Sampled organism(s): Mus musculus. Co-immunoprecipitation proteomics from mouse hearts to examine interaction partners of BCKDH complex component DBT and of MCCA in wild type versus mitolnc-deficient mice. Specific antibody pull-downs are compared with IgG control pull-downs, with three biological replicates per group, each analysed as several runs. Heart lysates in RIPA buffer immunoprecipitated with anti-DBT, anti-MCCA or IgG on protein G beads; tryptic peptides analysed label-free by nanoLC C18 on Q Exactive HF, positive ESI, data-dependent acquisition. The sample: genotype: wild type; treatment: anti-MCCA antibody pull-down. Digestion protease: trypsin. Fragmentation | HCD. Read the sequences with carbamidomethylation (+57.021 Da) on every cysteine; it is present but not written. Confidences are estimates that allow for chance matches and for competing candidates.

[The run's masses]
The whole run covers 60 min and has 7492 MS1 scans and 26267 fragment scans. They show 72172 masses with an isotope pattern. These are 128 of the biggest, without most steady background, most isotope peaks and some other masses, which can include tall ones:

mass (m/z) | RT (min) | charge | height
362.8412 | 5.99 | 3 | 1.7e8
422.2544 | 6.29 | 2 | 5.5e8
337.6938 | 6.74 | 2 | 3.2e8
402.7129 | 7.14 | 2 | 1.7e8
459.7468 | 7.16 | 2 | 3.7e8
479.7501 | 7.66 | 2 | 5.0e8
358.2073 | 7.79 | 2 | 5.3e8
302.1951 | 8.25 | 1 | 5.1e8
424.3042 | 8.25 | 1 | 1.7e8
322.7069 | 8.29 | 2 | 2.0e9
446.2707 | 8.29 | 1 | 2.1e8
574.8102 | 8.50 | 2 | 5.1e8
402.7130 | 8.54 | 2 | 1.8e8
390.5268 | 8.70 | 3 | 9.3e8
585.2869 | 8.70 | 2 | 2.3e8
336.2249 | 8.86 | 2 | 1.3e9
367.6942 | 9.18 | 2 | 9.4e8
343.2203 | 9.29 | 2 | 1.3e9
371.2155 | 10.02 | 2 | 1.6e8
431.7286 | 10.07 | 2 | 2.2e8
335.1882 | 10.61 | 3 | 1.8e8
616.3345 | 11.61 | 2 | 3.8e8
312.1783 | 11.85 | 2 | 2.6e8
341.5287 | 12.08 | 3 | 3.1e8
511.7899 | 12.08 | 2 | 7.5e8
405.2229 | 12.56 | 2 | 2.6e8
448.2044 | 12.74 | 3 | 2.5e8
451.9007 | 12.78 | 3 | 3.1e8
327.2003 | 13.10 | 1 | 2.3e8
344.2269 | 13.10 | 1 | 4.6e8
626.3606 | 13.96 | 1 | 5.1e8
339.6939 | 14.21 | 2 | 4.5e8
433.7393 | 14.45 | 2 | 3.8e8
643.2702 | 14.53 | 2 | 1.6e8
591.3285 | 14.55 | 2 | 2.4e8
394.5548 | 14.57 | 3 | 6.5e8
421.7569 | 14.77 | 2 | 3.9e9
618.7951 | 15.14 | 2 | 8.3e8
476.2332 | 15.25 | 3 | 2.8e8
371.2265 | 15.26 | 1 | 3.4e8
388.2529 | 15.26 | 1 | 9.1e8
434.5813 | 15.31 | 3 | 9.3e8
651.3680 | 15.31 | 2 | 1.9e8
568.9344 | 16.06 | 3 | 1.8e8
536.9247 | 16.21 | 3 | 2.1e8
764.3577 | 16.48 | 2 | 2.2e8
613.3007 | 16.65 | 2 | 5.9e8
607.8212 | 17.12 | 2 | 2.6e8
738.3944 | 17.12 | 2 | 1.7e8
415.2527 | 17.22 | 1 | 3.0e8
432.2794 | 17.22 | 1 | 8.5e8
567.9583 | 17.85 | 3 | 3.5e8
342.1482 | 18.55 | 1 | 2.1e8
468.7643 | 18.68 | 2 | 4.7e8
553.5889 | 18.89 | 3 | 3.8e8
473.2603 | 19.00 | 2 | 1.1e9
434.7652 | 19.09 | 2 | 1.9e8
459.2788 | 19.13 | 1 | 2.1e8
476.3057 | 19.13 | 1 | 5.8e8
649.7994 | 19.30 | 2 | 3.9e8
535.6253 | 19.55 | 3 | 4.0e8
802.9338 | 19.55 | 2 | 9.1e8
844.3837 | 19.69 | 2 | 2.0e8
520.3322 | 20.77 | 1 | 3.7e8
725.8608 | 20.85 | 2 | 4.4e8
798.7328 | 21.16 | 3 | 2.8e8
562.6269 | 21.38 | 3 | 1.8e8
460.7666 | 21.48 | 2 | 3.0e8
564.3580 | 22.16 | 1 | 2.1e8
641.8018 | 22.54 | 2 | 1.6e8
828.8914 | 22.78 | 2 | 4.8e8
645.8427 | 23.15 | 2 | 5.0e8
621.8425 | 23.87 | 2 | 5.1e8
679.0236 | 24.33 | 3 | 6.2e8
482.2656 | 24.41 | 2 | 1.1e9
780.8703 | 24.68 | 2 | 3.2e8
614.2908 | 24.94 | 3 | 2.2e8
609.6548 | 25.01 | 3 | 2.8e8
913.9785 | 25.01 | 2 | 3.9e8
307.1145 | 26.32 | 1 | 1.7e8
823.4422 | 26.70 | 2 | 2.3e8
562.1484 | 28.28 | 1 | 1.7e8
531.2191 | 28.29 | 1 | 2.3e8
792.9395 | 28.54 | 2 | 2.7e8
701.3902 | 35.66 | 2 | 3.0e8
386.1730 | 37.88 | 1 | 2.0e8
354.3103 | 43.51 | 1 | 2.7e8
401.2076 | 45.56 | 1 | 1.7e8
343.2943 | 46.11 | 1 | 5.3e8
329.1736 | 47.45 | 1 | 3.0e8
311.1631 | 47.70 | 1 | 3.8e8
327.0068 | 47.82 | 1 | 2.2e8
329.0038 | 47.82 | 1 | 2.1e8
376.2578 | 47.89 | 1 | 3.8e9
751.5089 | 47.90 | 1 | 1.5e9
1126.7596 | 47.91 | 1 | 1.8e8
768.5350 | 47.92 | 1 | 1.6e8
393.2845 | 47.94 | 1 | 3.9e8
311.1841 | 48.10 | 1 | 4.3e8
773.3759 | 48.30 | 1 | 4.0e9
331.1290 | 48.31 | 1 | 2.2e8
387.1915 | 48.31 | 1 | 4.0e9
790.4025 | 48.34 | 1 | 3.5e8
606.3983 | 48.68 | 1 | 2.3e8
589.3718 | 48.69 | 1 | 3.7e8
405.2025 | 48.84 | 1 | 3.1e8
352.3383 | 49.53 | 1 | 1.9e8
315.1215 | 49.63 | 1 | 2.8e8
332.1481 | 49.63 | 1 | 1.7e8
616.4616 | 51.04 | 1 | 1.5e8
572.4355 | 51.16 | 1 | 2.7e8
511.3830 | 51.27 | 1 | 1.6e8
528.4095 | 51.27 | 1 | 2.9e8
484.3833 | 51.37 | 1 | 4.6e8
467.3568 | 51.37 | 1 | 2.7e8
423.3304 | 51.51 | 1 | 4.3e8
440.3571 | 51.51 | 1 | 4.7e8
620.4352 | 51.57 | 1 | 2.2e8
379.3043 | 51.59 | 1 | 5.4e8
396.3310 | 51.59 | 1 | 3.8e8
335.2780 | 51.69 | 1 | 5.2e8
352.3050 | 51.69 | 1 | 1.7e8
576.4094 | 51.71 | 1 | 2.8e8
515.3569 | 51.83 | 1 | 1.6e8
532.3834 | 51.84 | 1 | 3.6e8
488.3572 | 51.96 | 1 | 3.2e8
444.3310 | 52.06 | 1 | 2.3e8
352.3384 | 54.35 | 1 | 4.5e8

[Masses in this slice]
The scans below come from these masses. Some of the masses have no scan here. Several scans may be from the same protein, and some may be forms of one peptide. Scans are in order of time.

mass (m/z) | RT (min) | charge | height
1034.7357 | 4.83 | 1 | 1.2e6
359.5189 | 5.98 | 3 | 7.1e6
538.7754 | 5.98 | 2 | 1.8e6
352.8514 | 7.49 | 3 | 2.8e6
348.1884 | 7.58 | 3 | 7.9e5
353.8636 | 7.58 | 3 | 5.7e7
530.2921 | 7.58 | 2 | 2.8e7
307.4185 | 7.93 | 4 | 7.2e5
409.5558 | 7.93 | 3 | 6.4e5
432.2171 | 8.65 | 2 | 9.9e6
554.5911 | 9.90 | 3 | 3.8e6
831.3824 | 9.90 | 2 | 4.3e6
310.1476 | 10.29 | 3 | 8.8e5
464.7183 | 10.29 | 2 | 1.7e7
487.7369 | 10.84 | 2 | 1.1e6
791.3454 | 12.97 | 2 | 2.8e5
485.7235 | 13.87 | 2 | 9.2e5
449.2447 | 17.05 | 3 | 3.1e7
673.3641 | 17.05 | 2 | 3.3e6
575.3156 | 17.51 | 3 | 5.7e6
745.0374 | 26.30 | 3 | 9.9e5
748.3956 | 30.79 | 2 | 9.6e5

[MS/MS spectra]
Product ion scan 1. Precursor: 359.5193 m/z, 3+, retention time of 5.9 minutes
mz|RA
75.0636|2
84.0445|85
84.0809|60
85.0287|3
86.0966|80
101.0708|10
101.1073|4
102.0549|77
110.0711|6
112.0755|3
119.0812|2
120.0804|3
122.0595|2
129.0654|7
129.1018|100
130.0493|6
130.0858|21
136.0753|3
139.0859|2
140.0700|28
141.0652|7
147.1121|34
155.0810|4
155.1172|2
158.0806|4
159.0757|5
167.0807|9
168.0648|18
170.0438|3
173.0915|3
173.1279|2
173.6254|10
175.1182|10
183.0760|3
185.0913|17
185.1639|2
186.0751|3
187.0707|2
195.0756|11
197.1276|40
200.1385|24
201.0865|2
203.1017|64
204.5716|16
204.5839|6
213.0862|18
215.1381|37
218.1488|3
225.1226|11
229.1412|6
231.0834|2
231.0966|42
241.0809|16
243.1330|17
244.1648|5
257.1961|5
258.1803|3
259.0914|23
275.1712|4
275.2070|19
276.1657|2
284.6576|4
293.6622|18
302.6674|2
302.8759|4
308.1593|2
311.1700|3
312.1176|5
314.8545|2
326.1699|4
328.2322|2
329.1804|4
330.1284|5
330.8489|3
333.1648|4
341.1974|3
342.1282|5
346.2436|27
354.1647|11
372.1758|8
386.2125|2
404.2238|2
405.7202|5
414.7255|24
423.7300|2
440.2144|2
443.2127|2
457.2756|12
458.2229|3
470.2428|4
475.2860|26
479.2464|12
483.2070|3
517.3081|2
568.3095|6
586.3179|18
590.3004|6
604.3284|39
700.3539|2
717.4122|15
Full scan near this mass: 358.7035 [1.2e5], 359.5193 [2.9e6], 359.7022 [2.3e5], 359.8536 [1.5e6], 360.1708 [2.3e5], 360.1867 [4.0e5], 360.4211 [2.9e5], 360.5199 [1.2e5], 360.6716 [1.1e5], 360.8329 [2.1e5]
Fragment assignments:
129.1018: y1-H2O
84.0445: imm. E-H2O
86.0966: imm. L/I
102.0549: imm. E
203.1017: a2
84.0809: imm. K-NH3
231.0966: b2
604.3284: y5
147.1121: y1
346.2436: y3
475.2860: y4
414.7255: y7-H2O++
130.0858: y1-NH3
275.2070: y2
586.3179: y5-H2O
213.0862: b2-H2O
293.6622: y5-H2O++
717.4122: y6
479.2464: y8-H2O++
457.2756: y4-H2O
354.1647: int(EEL-H2O)
173.6254: y3++
372.1758: int(EEL)
229.1412: y4-H2O++
330.1284: int(EEA)
257.1961: y2-H2O
342.1282: b3-H2O
312.1176: int(EEA-H2O)
101.1073: imm. K
329.1804: int(EAK)
258.1803: y2-NH3
458.2229: int(EEAK)
311.1700: int(EAK-H2O)
302.6674: y5++
328.2322: y3-H2O
443.2127: int(LEEA)
423.7300: y7++
Peptide candidates:
* TEELEEAKK (confidence 99%)
Source protein: Myosin-6 (Myh6, Q02566) (or a close relative)

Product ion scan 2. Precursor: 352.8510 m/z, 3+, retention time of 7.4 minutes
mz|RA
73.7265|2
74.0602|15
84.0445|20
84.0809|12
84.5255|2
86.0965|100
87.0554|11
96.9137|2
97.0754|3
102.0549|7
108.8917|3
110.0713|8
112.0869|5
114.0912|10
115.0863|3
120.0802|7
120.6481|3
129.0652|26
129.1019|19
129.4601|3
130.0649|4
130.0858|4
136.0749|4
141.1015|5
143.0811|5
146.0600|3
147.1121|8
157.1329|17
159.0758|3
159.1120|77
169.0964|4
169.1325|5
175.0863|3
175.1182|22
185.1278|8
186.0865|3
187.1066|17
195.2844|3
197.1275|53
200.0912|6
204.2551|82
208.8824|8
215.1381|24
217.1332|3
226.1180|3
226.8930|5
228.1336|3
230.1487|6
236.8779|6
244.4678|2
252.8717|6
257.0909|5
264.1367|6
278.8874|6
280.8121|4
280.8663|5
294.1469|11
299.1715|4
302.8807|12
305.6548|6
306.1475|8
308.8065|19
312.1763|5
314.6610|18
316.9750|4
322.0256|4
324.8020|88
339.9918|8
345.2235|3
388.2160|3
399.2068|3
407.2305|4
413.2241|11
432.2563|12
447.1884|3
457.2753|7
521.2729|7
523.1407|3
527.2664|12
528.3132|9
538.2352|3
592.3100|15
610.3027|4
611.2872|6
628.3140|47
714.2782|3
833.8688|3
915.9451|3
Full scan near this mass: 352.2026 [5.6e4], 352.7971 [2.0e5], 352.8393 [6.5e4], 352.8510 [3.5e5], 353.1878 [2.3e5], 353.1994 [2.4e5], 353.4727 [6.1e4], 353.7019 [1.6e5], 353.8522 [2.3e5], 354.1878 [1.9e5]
Fragment assignments: nothing assigned
Peptide candidates: none found

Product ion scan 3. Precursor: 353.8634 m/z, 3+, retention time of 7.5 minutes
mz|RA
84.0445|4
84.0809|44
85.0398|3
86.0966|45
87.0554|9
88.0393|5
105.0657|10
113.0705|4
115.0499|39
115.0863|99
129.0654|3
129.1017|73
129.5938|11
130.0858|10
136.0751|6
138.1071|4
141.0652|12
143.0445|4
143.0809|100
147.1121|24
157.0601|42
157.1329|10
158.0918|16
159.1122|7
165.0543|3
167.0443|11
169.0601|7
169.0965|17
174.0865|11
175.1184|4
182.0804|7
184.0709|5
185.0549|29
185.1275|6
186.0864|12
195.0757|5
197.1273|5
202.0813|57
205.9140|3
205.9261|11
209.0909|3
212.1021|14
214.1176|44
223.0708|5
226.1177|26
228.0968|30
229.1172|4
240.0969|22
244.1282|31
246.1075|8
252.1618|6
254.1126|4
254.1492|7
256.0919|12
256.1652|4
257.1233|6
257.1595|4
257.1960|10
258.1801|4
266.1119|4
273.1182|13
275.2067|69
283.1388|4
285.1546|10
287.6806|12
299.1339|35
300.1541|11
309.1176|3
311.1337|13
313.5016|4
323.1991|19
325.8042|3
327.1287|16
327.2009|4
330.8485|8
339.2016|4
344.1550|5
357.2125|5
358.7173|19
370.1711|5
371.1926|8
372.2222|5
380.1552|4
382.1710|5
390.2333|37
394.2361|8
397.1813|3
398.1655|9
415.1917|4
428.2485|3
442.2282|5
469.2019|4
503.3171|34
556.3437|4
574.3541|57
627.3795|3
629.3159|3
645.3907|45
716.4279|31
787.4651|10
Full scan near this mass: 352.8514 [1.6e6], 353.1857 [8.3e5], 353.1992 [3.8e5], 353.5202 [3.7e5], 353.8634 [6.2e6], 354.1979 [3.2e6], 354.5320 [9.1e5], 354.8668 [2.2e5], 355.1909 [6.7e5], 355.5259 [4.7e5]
Fragment assignments:
129.1017: y1-H2O
275.2067: y2
202.0813: b2
574.3541: y5
645.3907: y6
86.0966: imm. L/I
214.1176: int(AAA)
84.0809: imm. K-NH3
390.2333: y3
503.3171: y4
716.4279: y7
185.0549: b2-NH3
147.1121: y1
358.7173: y7++
323.1991: y6++
327.1287: b4-NH3
273.1182: b3
256.0919: b3-NH3
287.6806: y5++
300.1541: int(ALD)
174.0865: a2
129.5938: y2-NH3++
257.1960: y2-H2O
130.0858: y1-NH3
285.1546: int(AAAA)
787.4651: y8
87.0554: imm. N
398.1655: b5-NH3
394.2361: y8++
371.1926: int(AALD)
252.1618: y4++
257.1233: int(NAA)
357.2125: int(LDK)
372.2222: y3-H2O
88.0393: imm. D
344.1550: b4
184.0709: b2-H2O
258.1801: y2-NH3
138.1071: y2++
469.2019: b6-NH3
327.2009: int(AAAL)
556.3437: y5-H2O
256.1652: int(AAL)
415.1917: b5
428.2485: int(ALDK)
627.3795: y6-H2O
397.1813: b5-H2O
Peptide candidates:
* SNAAAAALDKK (confidence 99%)
Source protein: Myosin-6 (Myh6, Q02566) (or a close relative)

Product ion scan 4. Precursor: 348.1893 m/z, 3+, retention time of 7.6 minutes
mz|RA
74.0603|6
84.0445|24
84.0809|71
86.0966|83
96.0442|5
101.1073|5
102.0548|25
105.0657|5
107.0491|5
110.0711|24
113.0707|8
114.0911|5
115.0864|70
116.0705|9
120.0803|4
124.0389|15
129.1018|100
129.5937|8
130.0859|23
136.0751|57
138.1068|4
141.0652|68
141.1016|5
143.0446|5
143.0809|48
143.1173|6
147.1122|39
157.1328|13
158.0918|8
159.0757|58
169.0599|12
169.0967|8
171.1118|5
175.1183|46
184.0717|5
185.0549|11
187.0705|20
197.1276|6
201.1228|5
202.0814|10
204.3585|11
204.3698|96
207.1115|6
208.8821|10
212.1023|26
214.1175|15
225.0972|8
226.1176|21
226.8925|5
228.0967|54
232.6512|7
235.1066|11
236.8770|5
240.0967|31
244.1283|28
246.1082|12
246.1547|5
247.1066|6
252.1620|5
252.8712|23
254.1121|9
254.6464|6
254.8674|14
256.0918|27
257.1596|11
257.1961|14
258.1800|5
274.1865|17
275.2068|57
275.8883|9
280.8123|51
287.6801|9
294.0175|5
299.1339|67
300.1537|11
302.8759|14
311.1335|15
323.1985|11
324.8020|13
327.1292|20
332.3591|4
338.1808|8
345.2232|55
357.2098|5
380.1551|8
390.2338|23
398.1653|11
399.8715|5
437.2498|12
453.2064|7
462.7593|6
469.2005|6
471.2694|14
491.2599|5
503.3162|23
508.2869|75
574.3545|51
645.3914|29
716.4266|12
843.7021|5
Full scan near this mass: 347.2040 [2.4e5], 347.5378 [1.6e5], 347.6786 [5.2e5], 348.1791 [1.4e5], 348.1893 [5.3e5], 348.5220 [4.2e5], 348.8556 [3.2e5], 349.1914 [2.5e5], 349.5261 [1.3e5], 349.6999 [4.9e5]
Relative to scan 3, the neutral mass is about 17.02 Da lighter. Recurring here: scan 3's y3, y4, y4++, y5, y5++, y6, y6++ and y7. Moved by the same mass: that scan's b2 to 185.0549, b3 to 256.0918, b4 to 327.1292, b5 to 398.1653.
Fragment assignments:
129.1018: y1-H2O
86.0966: imm. L/I
84.0809: imm. K-NH3
299.1339: a4
275.2068: y2
228.0967: a3
574.3545: y5
147.1122: y1
240.0967: int(N(-17.03)AA)
645.3914: y6
256.0918: b3
390.2338: y3
130.0859: y1-NH3
503.3162: y4
327.1292: b4
311.1335: int(N(-17.03)AAA)
214.1175: int(AAA)
257.1961: y2-H2O
716.4266: y7
185.0549: b2
398.1653: b5
323.1985: y6++
300.1537: int(ALD)
287.6801: y5++
129.5937: y2-NH3++
380.1551: b5-H2O
74.0603: y1++
469.2005: b6
101.1073: imm. K
258.1800: y2-NH3
357.2098: int(LDK)
252.1620: y4++
138.1068: y2++
Peptide candidates:
* SN(-17.03)AAAAALDKK (confidence 55%)
Source protein: Myosin-6 (Myh6, Q02566) (or a close relative), if the peptide is right

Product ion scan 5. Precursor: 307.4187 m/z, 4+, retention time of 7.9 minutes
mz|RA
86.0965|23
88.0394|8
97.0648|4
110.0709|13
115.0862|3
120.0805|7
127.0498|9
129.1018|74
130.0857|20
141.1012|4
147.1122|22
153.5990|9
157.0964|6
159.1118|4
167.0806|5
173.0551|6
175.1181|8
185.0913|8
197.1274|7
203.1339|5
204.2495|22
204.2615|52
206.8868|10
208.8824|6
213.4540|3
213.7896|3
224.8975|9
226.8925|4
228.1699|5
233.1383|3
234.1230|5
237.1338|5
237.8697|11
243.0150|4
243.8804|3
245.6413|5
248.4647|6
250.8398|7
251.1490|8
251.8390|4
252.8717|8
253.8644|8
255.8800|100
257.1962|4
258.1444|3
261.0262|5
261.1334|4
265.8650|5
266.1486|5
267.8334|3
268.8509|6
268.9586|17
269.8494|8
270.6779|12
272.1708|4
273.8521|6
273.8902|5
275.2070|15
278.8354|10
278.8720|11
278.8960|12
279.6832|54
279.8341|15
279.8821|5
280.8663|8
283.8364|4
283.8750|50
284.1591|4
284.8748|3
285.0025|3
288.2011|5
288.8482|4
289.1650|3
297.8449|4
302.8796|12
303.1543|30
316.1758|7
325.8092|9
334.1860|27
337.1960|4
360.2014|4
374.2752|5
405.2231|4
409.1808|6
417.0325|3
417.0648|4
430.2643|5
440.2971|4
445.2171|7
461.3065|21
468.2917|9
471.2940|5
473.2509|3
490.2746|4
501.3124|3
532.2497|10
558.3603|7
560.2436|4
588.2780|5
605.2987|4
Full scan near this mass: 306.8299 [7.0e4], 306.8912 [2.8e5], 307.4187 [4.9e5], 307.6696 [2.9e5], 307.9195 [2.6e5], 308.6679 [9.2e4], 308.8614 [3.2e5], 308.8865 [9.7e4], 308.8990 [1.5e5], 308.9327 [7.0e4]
Fragment assignments:
129.1018: y1-H2O
279.6832: y5++
334.1860: b3-CH4SO
86.0965: imm. L/I
147.1122: y1
461.3065: y4
130.0857: y1-NH3
275.2070: y2
110.0709: imm. H
270.6779: y5-H2O++
88.0394: imm. D
197.1274: b2-CH4SO
558.3603: y5
374.2752: y3
257.1962: y2-H2O
605.2987: b6-CH4SO
490.2746: b5-CH4SO
337.1960: y6++
Peptide candidates:
* M(+15.99)LHVGDPSVKK (confidence 99%)
Source protein: Plakophilin-2 (Pkp2, Q9CQ73)

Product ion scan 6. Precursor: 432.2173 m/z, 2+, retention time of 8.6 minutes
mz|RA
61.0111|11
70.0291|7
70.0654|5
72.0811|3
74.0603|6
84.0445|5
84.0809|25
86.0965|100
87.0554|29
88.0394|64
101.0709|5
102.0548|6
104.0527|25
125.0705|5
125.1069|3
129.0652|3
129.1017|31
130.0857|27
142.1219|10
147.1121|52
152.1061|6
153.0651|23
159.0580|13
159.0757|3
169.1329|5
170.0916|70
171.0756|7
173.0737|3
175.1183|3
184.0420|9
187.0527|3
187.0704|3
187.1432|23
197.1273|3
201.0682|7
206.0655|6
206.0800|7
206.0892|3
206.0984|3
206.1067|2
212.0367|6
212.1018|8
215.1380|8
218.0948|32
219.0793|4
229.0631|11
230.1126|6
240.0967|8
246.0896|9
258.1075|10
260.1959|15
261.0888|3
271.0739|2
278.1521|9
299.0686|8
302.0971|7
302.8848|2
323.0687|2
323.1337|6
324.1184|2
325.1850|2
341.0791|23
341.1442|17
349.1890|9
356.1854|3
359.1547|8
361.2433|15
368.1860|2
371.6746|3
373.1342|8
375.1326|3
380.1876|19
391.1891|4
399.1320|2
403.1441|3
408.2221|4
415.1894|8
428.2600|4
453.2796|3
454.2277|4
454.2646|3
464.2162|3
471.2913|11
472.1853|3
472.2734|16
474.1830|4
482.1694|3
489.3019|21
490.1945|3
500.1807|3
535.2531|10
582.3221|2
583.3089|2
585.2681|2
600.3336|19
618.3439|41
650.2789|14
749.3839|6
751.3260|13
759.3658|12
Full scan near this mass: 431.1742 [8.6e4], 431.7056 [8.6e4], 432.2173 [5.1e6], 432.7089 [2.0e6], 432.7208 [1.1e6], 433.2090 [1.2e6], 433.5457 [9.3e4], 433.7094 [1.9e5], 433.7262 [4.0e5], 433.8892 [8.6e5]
Fragment assignments:
86.0965: imm. L/I
147.1121: y1
618.3439: y5
218.0948: a2
129.1017: y1-H2O
87.0554: a1
130.0857: y1-NH3
104.0527: imm. M
84.0809: imm. K-NH3
489.3019: y4
600.3336: y5-H2O
341.1442: int(EQT-H2O)
472.2734: y4-NH3
361.2433: y3
260.1959: y2
229.0631: b2-NH3
471.2913: y4-H2O
246.0896: b2
359.1547: int(EQT)
74.0603: imm. T
749.3839: y6
102.0548: imm. E
84.0445: imm. E-H2O
101.0709: imm. Q
490.1945: int(MEQT)
375.1326: b3
Peptide candidates:
* NMEQTIK (confidence 99%)
Source protein: Myosin-6 (Myh6, Q02566) (or a close relative)

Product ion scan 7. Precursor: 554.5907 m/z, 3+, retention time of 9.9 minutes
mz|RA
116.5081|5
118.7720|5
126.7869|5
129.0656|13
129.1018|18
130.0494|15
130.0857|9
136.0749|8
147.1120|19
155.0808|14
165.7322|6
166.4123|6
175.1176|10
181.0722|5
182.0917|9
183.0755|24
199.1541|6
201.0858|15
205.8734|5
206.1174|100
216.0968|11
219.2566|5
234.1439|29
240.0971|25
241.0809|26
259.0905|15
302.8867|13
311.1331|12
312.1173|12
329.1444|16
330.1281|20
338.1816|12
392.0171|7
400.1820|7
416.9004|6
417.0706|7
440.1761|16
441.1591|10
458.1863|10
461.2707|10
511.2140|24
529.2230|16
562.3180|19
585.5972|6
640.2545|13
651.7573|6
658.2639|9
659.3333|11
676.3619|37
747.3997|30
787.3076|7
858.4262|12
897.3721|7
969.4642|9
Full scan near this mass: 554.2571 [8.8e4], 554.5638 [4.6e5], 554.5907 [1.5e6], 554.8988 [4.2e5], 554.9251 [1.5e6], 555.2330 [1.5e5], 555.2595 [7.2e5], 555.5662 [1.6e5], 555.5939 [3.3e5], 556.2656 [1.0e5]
Fragment assignments:
676.3619: y6
747.3997: y7
234.1439: y2
241.0809: int(EE-H2O)
183.0755: b2-NH3
511.2140: b5-H2O
330.1281: int(AEE)
562.3180: y5
147.1120: y1
129.1018: y1-H2O
529.2230: b5
440.1761: b4-H2O
329.1444: b3
259.0905: int(EE)
201.0858: int(AE)
640.2545: b6-H2O
311.1331: b3-H2O
312.1173: b3-NH3
858.4262: y8-NH3
216.0968: int(NT)
659.3333: y6-NH3
458.1863: b4
441.1591: b4-NH3
461.2707: y4
658.2639: b6
182.0917: b2-H2O
130.0857: y1-NH3
787.3076: b7
Peptide candidates:
* QAEEAEEQANTNLSK (confidence 99%)
Source protein: Myosin-6 (Myh6, Q02566) (or a close relative)

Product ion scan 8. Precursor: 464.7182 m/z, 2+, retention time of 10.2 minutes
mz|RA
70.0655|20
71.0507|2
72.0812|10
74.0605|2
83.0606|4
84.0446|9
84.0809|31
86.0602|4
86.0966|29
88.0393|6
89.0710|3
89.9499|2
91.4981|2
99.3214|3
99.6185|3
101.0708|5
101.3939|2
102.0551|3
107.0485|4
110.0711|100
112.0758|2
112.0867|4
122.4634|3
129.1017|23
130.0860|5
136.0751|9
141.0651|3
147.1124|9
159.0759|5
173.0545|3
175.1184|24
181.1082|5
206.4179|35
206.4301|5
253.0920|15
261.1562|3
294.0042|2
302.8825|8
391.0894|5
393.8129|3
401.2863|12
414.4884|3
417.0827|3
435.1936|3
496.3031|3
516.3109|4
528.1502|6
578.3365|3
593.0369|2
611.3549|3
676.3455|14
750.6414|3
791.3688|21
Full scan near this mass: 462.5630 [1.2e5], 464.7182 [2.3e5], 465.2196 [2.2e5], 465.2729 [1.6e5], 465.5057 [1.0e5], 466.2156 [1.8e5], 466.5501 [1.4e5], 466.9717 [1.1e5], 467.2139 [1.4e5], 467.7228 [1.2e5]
Fragment assignments:
110.0711: imm. H
86.0966: imm. L/I
175.1184: y1
791.3688: y6
253.0920: b2
676.3455: y5
401.2863: y3
528.1502: b4
88.0393: imm. D
391.0894: int(DCD)
516.3109: y4
112.0867: imm. R-NH3
Peptide candidates:
* HDCDLLR (confidence 98%)
Source protein: Myosin-6 (Myh6, Q02566) (or a close relative)

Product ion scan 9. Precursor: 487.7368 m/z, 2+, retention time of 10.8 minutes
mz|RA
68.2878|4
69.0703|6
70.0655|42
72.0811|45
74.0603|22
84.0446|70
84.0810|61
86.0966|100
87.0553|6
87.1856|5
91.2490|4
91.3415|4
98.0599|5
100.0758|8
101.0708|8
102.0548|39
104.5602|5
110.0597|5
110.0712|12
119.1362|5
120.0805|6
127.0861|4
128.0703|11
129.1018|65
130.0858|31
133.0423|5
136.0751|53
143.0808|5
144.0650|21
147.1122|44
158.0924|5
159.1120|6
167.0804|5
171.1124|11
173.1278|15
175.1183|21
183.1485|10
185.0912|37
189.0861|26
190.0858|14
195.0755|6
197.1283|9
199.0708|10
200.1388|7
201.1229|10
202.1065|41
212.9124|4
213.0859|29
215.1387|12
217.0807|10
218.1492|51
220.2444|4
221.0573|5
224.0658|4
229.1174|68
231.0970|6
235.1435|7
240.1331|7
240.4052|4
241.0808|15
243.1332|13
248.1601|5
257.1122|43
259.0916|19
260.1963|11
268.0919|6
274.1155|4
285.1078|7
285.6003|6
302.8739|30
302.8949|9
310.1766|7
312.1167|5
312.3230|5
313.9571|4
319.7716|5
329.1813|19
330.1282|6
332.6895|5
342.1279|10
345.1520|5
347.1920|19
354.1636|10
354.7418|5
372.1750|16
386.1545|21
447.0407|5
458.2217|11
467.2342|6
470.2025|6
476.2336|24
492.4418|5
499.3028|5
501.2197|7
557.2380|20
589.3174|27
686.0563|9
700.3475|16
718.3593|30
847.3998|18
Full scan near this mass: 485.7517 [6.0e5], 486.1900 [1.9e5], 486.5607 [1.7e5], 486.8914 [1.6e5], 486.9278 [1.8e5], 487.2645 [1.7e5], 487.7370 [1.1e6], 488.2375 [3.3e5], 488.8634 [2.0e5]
Fragment assignments:
86.0966: imm. L/I
84.0446: imm. E-H2O
229.1174: a2
129.1018: y1-H2O
84.0810: imm. K-NH3
218.1492: y2
147.1122: y1
257.1122: b2
102.0548: imm. E
130.0858: y1-NH3
718.3593: y6
589.3174: y5
476.2336: y4
74.0603: imm. T
386.1545: b3
329.1813: y3-H2O
347.1920: y3
847.3998: y7
372.1750: int(EEL)
700.3475: y6-H2O
128.0703: b1
458.2217: y4-H2O
201.1229: y2-NH3
354.1636: int(EEL-H2O)
100.0758: a1
501.2197: int(EELE)
200.1388: y2-H2O
330.1282: int(EEA)
312.1167: int(EEA-H2O)
Peptide candidates:
* (+26.02)-TEELEEAK (confidence 85%)
Source protein: Myosin-6 (Myh6, Q02566) (or a close relative)

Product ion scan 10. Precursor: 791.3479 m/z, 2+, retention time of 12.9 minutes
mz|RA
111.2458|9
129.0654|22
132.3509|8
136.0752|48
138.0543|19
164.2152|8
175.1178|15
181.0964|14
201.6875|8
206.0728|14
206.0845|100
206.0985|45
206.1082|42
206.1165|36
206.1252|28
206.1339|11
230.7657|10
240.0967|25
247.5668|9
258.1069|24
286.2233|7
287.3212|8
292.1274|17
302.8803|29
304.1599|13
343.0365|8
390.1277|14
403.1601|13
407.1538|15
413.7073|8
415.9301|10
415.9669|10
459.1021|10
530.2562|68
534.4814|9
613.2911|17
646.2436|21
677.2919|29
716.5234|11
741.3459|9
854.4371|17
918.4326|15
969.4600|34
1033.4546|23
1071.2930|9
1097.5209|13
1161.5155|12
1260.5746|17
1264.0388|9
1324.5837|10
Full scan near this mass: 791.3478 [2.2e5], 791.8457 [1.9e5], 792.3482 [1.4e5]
Fragment assignments:
530.2562: y4
136.0752: imm. Y
969.4600: y8-CH4SO
677.2919: y5
240.0967: b2-H2O
258.1069: b2
1033.4546: y8
646.2436: b5-H2O
854.4371: y7-CH4SO
1260.5746: y10-CH4SO
613.2911: y5-CH4SO
407.1538: int(YQD)
918.4326: y7
175.1178: y1
403.1601: b3-H2O
1097.5209: y9-CH4SO
304.1599: y2
1161.5155: y9
1324.5837: y10
741.3459: y6-CH4SO
Peptide candidates:
* EQYQDLQM(+15.99)PEER (confidence 99%)
Source protein: Plakophilin-2 (Pkp2, Q9CQ73)

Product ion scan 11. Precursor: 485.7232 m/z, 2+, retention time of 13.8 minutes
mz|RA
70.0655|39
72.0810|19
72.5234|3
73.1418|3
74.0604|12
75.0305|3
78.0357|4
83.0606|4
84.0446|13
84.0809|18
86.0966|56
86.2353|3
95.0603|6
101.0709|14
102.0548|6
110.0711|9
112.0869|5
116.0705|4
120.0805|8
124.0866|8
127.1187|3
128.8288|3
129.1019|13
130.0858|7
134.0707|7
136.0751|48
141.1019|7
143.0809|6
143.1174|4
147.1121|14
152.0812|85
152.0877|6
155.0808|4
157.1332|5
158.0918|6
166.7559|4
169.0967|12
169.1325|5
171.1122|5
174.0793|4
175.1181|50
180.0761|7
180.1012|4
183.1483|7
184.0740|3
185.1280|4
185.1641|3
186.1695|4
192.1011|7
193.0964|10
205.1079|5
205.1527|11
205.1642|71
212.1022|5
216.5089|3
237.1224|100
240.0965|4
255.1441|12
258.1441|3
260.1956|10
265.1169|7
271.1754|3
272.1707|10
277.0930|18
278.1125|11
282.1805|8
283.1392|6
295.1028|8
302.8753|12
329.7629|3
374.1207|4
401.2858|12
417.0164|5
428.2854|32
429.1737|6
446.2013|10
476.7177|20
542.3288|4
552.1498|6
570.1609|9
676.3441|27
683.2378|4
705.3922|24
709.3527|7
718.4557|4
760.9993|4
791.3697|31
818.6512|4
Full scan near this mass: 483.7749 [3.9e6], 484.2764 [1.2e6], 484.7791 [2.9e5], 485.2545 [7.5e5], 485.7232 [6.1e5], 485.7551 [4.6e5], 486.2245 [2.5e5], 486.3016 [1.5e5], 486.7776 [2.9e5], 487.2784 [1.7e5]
Against scan 8, the neutral mass is about 42.01 Da heavier. The peaks in common include scan 8's y1, y3, y5 and y6. Shifted by that mass: scan 8's b2 to 295.1028, b4 to 570.1609.
Fragment assignments:
152.0812: a1
86.0966: imm. L/I
175.1181: y1
791.3697: y6
676.3441: y5
476.7177: precursor-H2O++
277.0930: b2-H2O
401.2858: y3
110.0711: imm. H
570.1609: b4
295.1028: b2
180.0761: b1
158.0918: y1-NH3
552.1498: b4-H2O
112.0869: imm. R-NH3
683.2378: b5
271.1754: y2-NH3
Peptide candidates:
* (+42.01)-HDCDLLR (confidence 85%)
Source protein: Myosin-6 (Myh6, Q02566) (or a close relative)

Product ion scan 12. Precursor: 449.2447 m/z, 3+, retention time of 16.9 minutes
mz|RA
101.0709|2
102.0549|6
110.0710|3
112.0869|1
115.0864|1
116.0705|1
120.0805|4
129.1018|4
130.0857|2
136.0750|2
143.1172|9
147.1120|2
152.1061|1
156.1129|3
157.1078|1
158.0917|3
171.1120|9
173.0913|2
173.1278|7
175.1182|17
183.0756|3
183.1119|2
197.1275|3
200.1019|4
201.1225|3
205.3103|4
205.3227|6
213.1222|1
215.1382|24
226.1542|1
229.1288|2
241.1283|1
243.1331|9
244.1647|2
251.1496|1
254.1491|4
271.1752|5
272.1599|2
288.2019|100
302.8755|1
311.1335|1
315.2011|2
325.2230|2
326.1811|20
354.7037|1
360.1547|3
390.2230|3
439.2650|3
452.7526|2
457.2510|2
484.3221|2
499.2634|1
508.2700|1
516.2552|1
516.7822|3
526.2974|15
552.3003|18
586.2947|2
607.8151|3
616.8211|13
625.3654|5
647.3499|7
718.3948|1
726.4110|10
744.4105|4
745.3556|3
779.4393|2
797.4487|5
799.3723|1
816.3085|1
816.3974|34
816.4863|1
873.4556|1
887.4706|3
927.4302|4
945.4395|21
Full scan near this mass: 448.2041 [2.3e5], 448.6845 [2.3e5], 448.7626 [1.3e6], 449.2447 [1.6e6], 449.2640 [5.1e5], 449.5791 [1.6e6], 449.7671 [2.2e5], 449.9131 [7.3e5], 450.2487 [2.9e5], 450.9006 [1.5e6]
Fragment assignments:
288.2019: y2
215.1382: a2
552.3003: y9++
175.1182: y1
616.8211: y10++
243.1331: b2
647.3499: y5
102.0549: imm. E
271.1752: y2-NH3
120.0805: imm. F
200.1019: int(AQ)
887.4706: y7-NH3
607.8151: y10-H2O++
360.1547: int(PFD)
516.7822: y8++
158.0917: y1-NH3
457.2510: int(AQTR)
101.0709: imm. Q
452.7526: y7++
112.0869: imm. R-NH3
157.1078: y1-H2O
516.2552: int(RPFD)
508.2700: y8-NH3++
Peptide candidates:
* LEAQTRPFDIR (confidence 99%)
Source protein: Myosin-6 (Myh6, Q02566)

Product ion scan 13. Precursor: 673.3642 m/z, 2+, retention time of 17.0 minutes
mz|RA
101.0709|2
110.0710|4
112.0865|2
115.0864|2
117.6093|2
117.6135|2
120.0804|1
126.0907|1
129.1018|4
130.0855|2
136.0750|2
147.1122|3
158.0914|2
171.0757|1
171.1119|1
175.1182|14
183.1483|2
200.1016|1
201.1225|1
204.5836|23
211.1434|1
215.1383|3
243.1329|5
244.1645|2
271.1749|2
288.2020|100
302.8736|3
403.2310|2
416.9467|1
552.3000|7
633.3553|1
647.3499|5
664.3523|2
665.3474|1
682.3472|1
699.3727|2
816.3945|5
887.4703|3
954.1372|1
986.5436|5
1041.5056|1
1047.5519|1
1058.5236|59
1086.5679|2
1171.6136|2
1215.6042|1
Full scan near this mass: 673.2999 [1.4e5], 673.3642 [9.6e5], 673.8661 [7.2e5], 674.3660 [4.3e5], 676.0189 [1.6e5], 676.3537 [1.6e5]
Same neutral mass as scan 12, at another charge and at about the same time. Recurring here: that scan's b2, y1, y2, y5 and y9++.
Fragment assignments:
288.2020: y2
1058.5236: b9
175.1182: y1
552.3000: y9++
243.1329: b2
647.3499: y5
887.4703: y7-NH3
215.1383: a2
158.0914: y1-NH3
101.0709: imm. Q
699.3727: b6
271.1749: y2-NH3
1086.5679: y9-NH3
403.2310: y3
664.3523: precursor-H2O++
1171.6136: b10
112.0865: imm. R-NH3
120.0804: imm. F
682.3472: b6-NH3
1041.5056: b9-NH3
1215.6042: y10-NH3
200.1016: int(AQ)
Peptide candidates:
* LEAQTRPFDIR (confidence 99%)
Source protein: Myosin-6 (Myh6, Q02566)

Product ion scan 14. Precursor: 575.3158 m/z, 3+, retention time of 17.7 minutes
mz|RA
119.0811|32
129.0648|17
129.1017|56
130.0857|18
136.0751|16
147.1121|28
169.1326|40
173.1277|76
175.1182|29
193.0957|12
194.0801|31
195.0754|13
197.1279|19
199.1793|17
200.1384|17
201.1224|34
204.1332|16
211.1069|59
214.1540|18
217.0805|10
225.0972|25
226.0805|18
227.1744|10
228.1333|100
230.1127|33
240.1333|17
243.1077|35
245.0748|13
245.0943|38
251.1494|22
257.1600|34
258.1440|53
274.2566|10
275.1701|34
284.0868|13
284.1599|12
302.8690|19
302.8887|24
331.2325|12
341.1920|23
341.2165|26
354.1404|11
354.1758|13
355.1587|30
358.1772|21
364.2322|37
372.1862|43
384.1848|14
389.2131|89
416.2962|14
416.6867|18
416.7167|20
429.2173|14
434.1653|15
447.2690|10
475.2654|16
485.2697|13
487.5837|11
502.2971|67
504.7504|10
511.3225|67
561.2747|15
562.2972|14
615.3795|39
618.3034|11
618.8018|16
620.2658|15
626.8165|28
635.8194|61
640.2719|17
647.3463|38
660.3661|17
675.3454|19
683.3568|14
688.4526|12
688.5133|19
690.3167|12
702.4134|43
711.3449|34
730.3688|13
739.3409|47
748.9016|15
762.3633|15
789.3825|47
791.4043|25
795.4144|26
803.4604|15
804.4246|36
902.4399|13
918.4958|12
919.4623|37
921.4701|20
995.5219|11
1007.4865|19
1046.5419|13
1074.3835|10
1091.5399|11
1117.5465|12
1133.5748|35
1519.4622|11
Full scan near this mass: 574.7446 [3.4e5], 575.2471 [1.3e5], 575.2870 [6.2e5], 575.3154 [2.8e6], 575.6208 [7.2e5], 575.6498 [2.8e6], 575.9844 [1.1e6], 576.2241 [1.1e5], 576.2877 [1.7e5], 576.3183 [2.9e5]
Fragment assignments:
228.1333: b2
389.2131: y3
502.2971: y4
635.8194: y11++
211.1069: b2-NH3
129.1017: y1-H2O
258.1440: y2-NH3
702.4134: y6
372.1862: y3-NH3
615.3795: y5
364.2322: int(LLH)
804.4246: y14-NH3++
1133.5748: y10
257.1600: y2-H2O
275.1701: y2
147.1121: y1
626.8165: y11-H2O++
341.2165: b3
921.4701: b8
130.0857: y1-NH3
200.1384: a2
748.9016: y13++
803.4604: y7
683.3568: y12-H2O++
1046.5419: y9
485.2697: y4-NH3
1091.5399: b10-H2O
Peptide candidates:
* VQLLHSQN(+0.98)TSLINQK (confidence 80%)
* VQLLHSQ(+0.98)NTSLINQK (confidence 20%)
Source protein: Myosin-6 (Myh6, Q02566) (or a close relative)

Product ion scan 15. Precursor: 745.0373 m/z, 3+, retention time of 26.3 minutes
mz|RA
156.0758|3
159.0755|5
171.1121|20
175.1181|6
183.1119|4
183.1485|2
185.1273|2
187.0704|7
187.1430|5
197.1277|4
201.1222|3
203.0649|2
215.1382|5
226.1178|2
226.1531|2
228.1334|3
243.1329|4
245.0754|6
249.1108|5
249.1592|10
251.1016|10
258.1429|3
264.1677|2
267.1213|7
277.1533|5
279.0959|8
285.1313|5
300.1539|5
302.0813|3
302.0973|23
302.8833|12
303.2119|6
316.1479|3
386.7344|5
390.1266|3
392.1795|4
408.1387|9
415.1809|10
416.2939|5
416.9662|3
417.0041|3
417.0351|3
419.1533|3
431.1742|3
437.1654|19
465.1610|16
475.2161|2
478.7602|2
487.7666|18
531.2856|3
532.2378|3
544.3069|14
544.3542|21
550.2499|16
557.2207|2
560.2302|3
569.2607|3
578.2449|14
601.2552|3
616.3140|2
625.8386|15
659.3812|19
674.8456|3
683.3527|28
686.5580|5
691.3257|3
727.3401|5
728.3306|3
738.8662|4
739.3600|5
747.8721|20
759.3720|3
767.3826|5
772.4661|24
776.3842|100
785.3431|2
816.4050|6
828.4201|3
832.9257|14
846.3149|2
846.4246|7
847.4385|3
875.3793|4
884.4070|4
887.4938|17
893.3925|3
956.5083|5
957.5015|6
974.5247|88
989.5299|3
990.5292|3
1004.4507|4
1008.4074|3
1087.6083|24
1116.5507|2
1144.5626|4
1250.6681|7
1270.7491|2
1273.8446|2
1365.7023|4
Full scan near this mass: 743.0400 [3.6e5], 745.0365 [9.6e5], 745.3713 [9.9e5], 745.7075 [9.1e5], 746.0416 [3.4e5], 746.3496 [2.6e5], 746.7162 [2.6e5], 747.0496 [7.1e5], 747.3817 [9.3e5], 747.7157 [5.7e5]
Fragment assignments: nothing assigned
Peptide candidates: none found

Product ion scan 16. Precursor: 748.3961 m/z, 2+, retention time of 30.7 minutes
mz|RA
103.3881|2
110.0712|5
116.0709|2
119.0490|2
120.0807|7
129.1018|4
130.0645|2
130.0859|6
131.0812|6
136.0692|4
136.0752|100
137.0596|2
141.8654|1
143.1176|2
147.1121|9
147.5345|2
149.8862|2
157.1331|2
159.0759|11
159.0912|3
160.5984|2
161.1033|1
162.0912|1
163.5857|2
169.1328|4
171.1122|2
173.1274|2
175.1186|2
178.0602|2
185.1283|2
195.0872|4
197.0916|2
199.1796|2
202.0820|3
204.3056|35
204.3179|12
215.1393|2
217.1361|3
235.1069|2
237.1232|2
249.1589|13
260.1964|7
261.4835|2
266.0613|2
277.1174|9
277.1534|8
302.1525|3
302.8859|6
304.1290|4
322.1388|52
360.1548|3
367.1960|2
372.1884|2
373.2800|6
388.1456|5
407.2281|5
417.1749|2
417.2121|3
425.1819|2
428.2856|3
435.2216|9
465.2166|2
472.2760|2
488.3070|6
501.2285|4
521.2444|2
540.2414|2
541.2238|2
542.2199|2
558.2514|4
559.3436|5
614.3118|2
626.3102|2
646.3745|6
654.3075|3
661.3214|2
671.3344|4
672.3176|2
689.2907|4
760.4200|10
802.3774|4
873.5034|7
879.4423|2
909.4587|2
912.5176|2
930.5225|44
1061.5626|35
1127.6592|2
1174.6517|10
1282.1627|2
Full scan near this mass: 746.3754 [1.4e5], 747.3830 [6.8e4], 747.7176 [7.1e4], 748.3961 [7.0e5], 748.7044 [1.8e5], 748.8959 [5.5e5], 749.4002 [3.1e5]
Fragment assignments:
136.0752: imm. Y
322.1388: b3
930.5225: y9
1061.5626: y10
249.1589: int(YL-CO)
159.0759: b2
1174.6517: y11
760.4200: y7
147.1121: y1
435.2216: b4
277.1534: int(YL)
873.5034: y8
260.1964: y2
646.3745: y6
488.3070: y4
131.0812: a2
373.2800: y3
130.0859: y1-NH3
407.2281: a4
559.3436: y5
388.1456: int(NSAD)
304.1290: b3-H2O
129.1018: y1-H2O
417.2121: b4-H2O
202.0820: int(NS)
302.1525: int(LMG)
235.1069: int(AY)
912.5176: y9-H2O
465.2166: int(YLMG)
171.1122: int(GL)
143.1176: int(GL-CO)
372.1884: int(GLNS)
Peptide candidates:
* SAYLMGLNSADLLK (confidence 99%)
Source protein: Myosin-6 (Myh6, Q02566) (or a close relative)

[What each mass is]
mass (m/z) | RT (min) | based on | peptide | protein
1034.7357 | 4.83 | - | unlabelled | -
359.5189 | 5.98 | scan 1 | TEELEEAKK | Myh6 (or a close relative)
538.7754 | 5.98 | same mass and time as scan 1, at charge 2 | TEELEEAKK | Myh6 (or a close relative)
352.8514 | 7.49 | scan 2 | unlabelled | -
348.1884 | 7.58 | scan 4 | SN(-17.03)AAAAALDKK (uncertain) | Myh6 (or a close relative), if the peptide is right
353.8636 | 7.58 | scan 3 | SNAAAAALDKK | Myh6 (or a close relative)
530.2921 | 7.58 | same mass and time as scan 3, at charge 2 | SNAAAAALDKK | Myh6 (or a close relative)
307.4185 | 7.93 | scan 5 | M(+15.99)LHVGDPSVKK | Pkp2
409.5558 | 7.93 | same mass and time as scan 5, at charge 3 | M(+15.99)LHVGDPSVKK | Pkp2
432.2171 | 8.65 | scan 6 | NMEQTIK | Myh6 (or a close relative)
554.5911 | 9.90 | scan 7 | QAEEAEEQANTNLSK | Myh6 (or a close relative)
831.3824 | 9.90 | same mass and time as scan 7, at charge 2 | QAEEAEEQANTNLSK | Myh6 (or a close relative)
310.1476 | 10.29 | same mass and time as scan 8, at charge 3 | HDCDLLR | Myh6 (or a close relative)
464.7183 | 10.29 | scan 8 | HDCDLLR | Myh6 (or a close relative)
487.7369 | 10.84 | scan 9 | (+26.02)-TEELEEAK | Myh6 (or a close relative)
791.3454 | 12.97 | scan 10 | EQYQDLQM(+15.99)PEER | Pkp2
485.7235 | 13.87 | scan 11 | (+42.01)-HDCDLLR | Myh6 (or a close relative)
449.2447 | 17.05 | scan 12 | LEAQTRPFDIR | Myh6
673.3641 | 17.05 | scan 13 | LEAQTRPFDIR | Myh6
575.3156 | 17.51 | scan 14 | VQLLHSQN(+0.98)TSLINQK (site uncertain) | Myh6 (or a close relative)
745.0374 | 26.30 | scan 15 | unlabelled | -
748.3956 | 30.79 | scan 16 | SAYLMGLNSADLLK | Myh6 (or a close relative)

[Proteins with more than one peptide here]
- Scans 1, 3, 6, 7, 8, 9, 11, 12, 13, 14 and 16: 9 peptides of Myosin-6 (Myh6, Q02566). These scans cover residues 24-34, 385-398, 1340-1346, 1385-1393, 1437-1447, 1715-1729, 1787-1793 and 1883-1897 of its 1938 residues. 8 of the peptides could also come from a close relative. Scan 4 may belong here too.
- Scans 5 and 10: 2 peptides of Plakophilin-2 (Pkp2, Q9CQ73). These scans cover residues 571-582 and 651-661 of its 795 residues.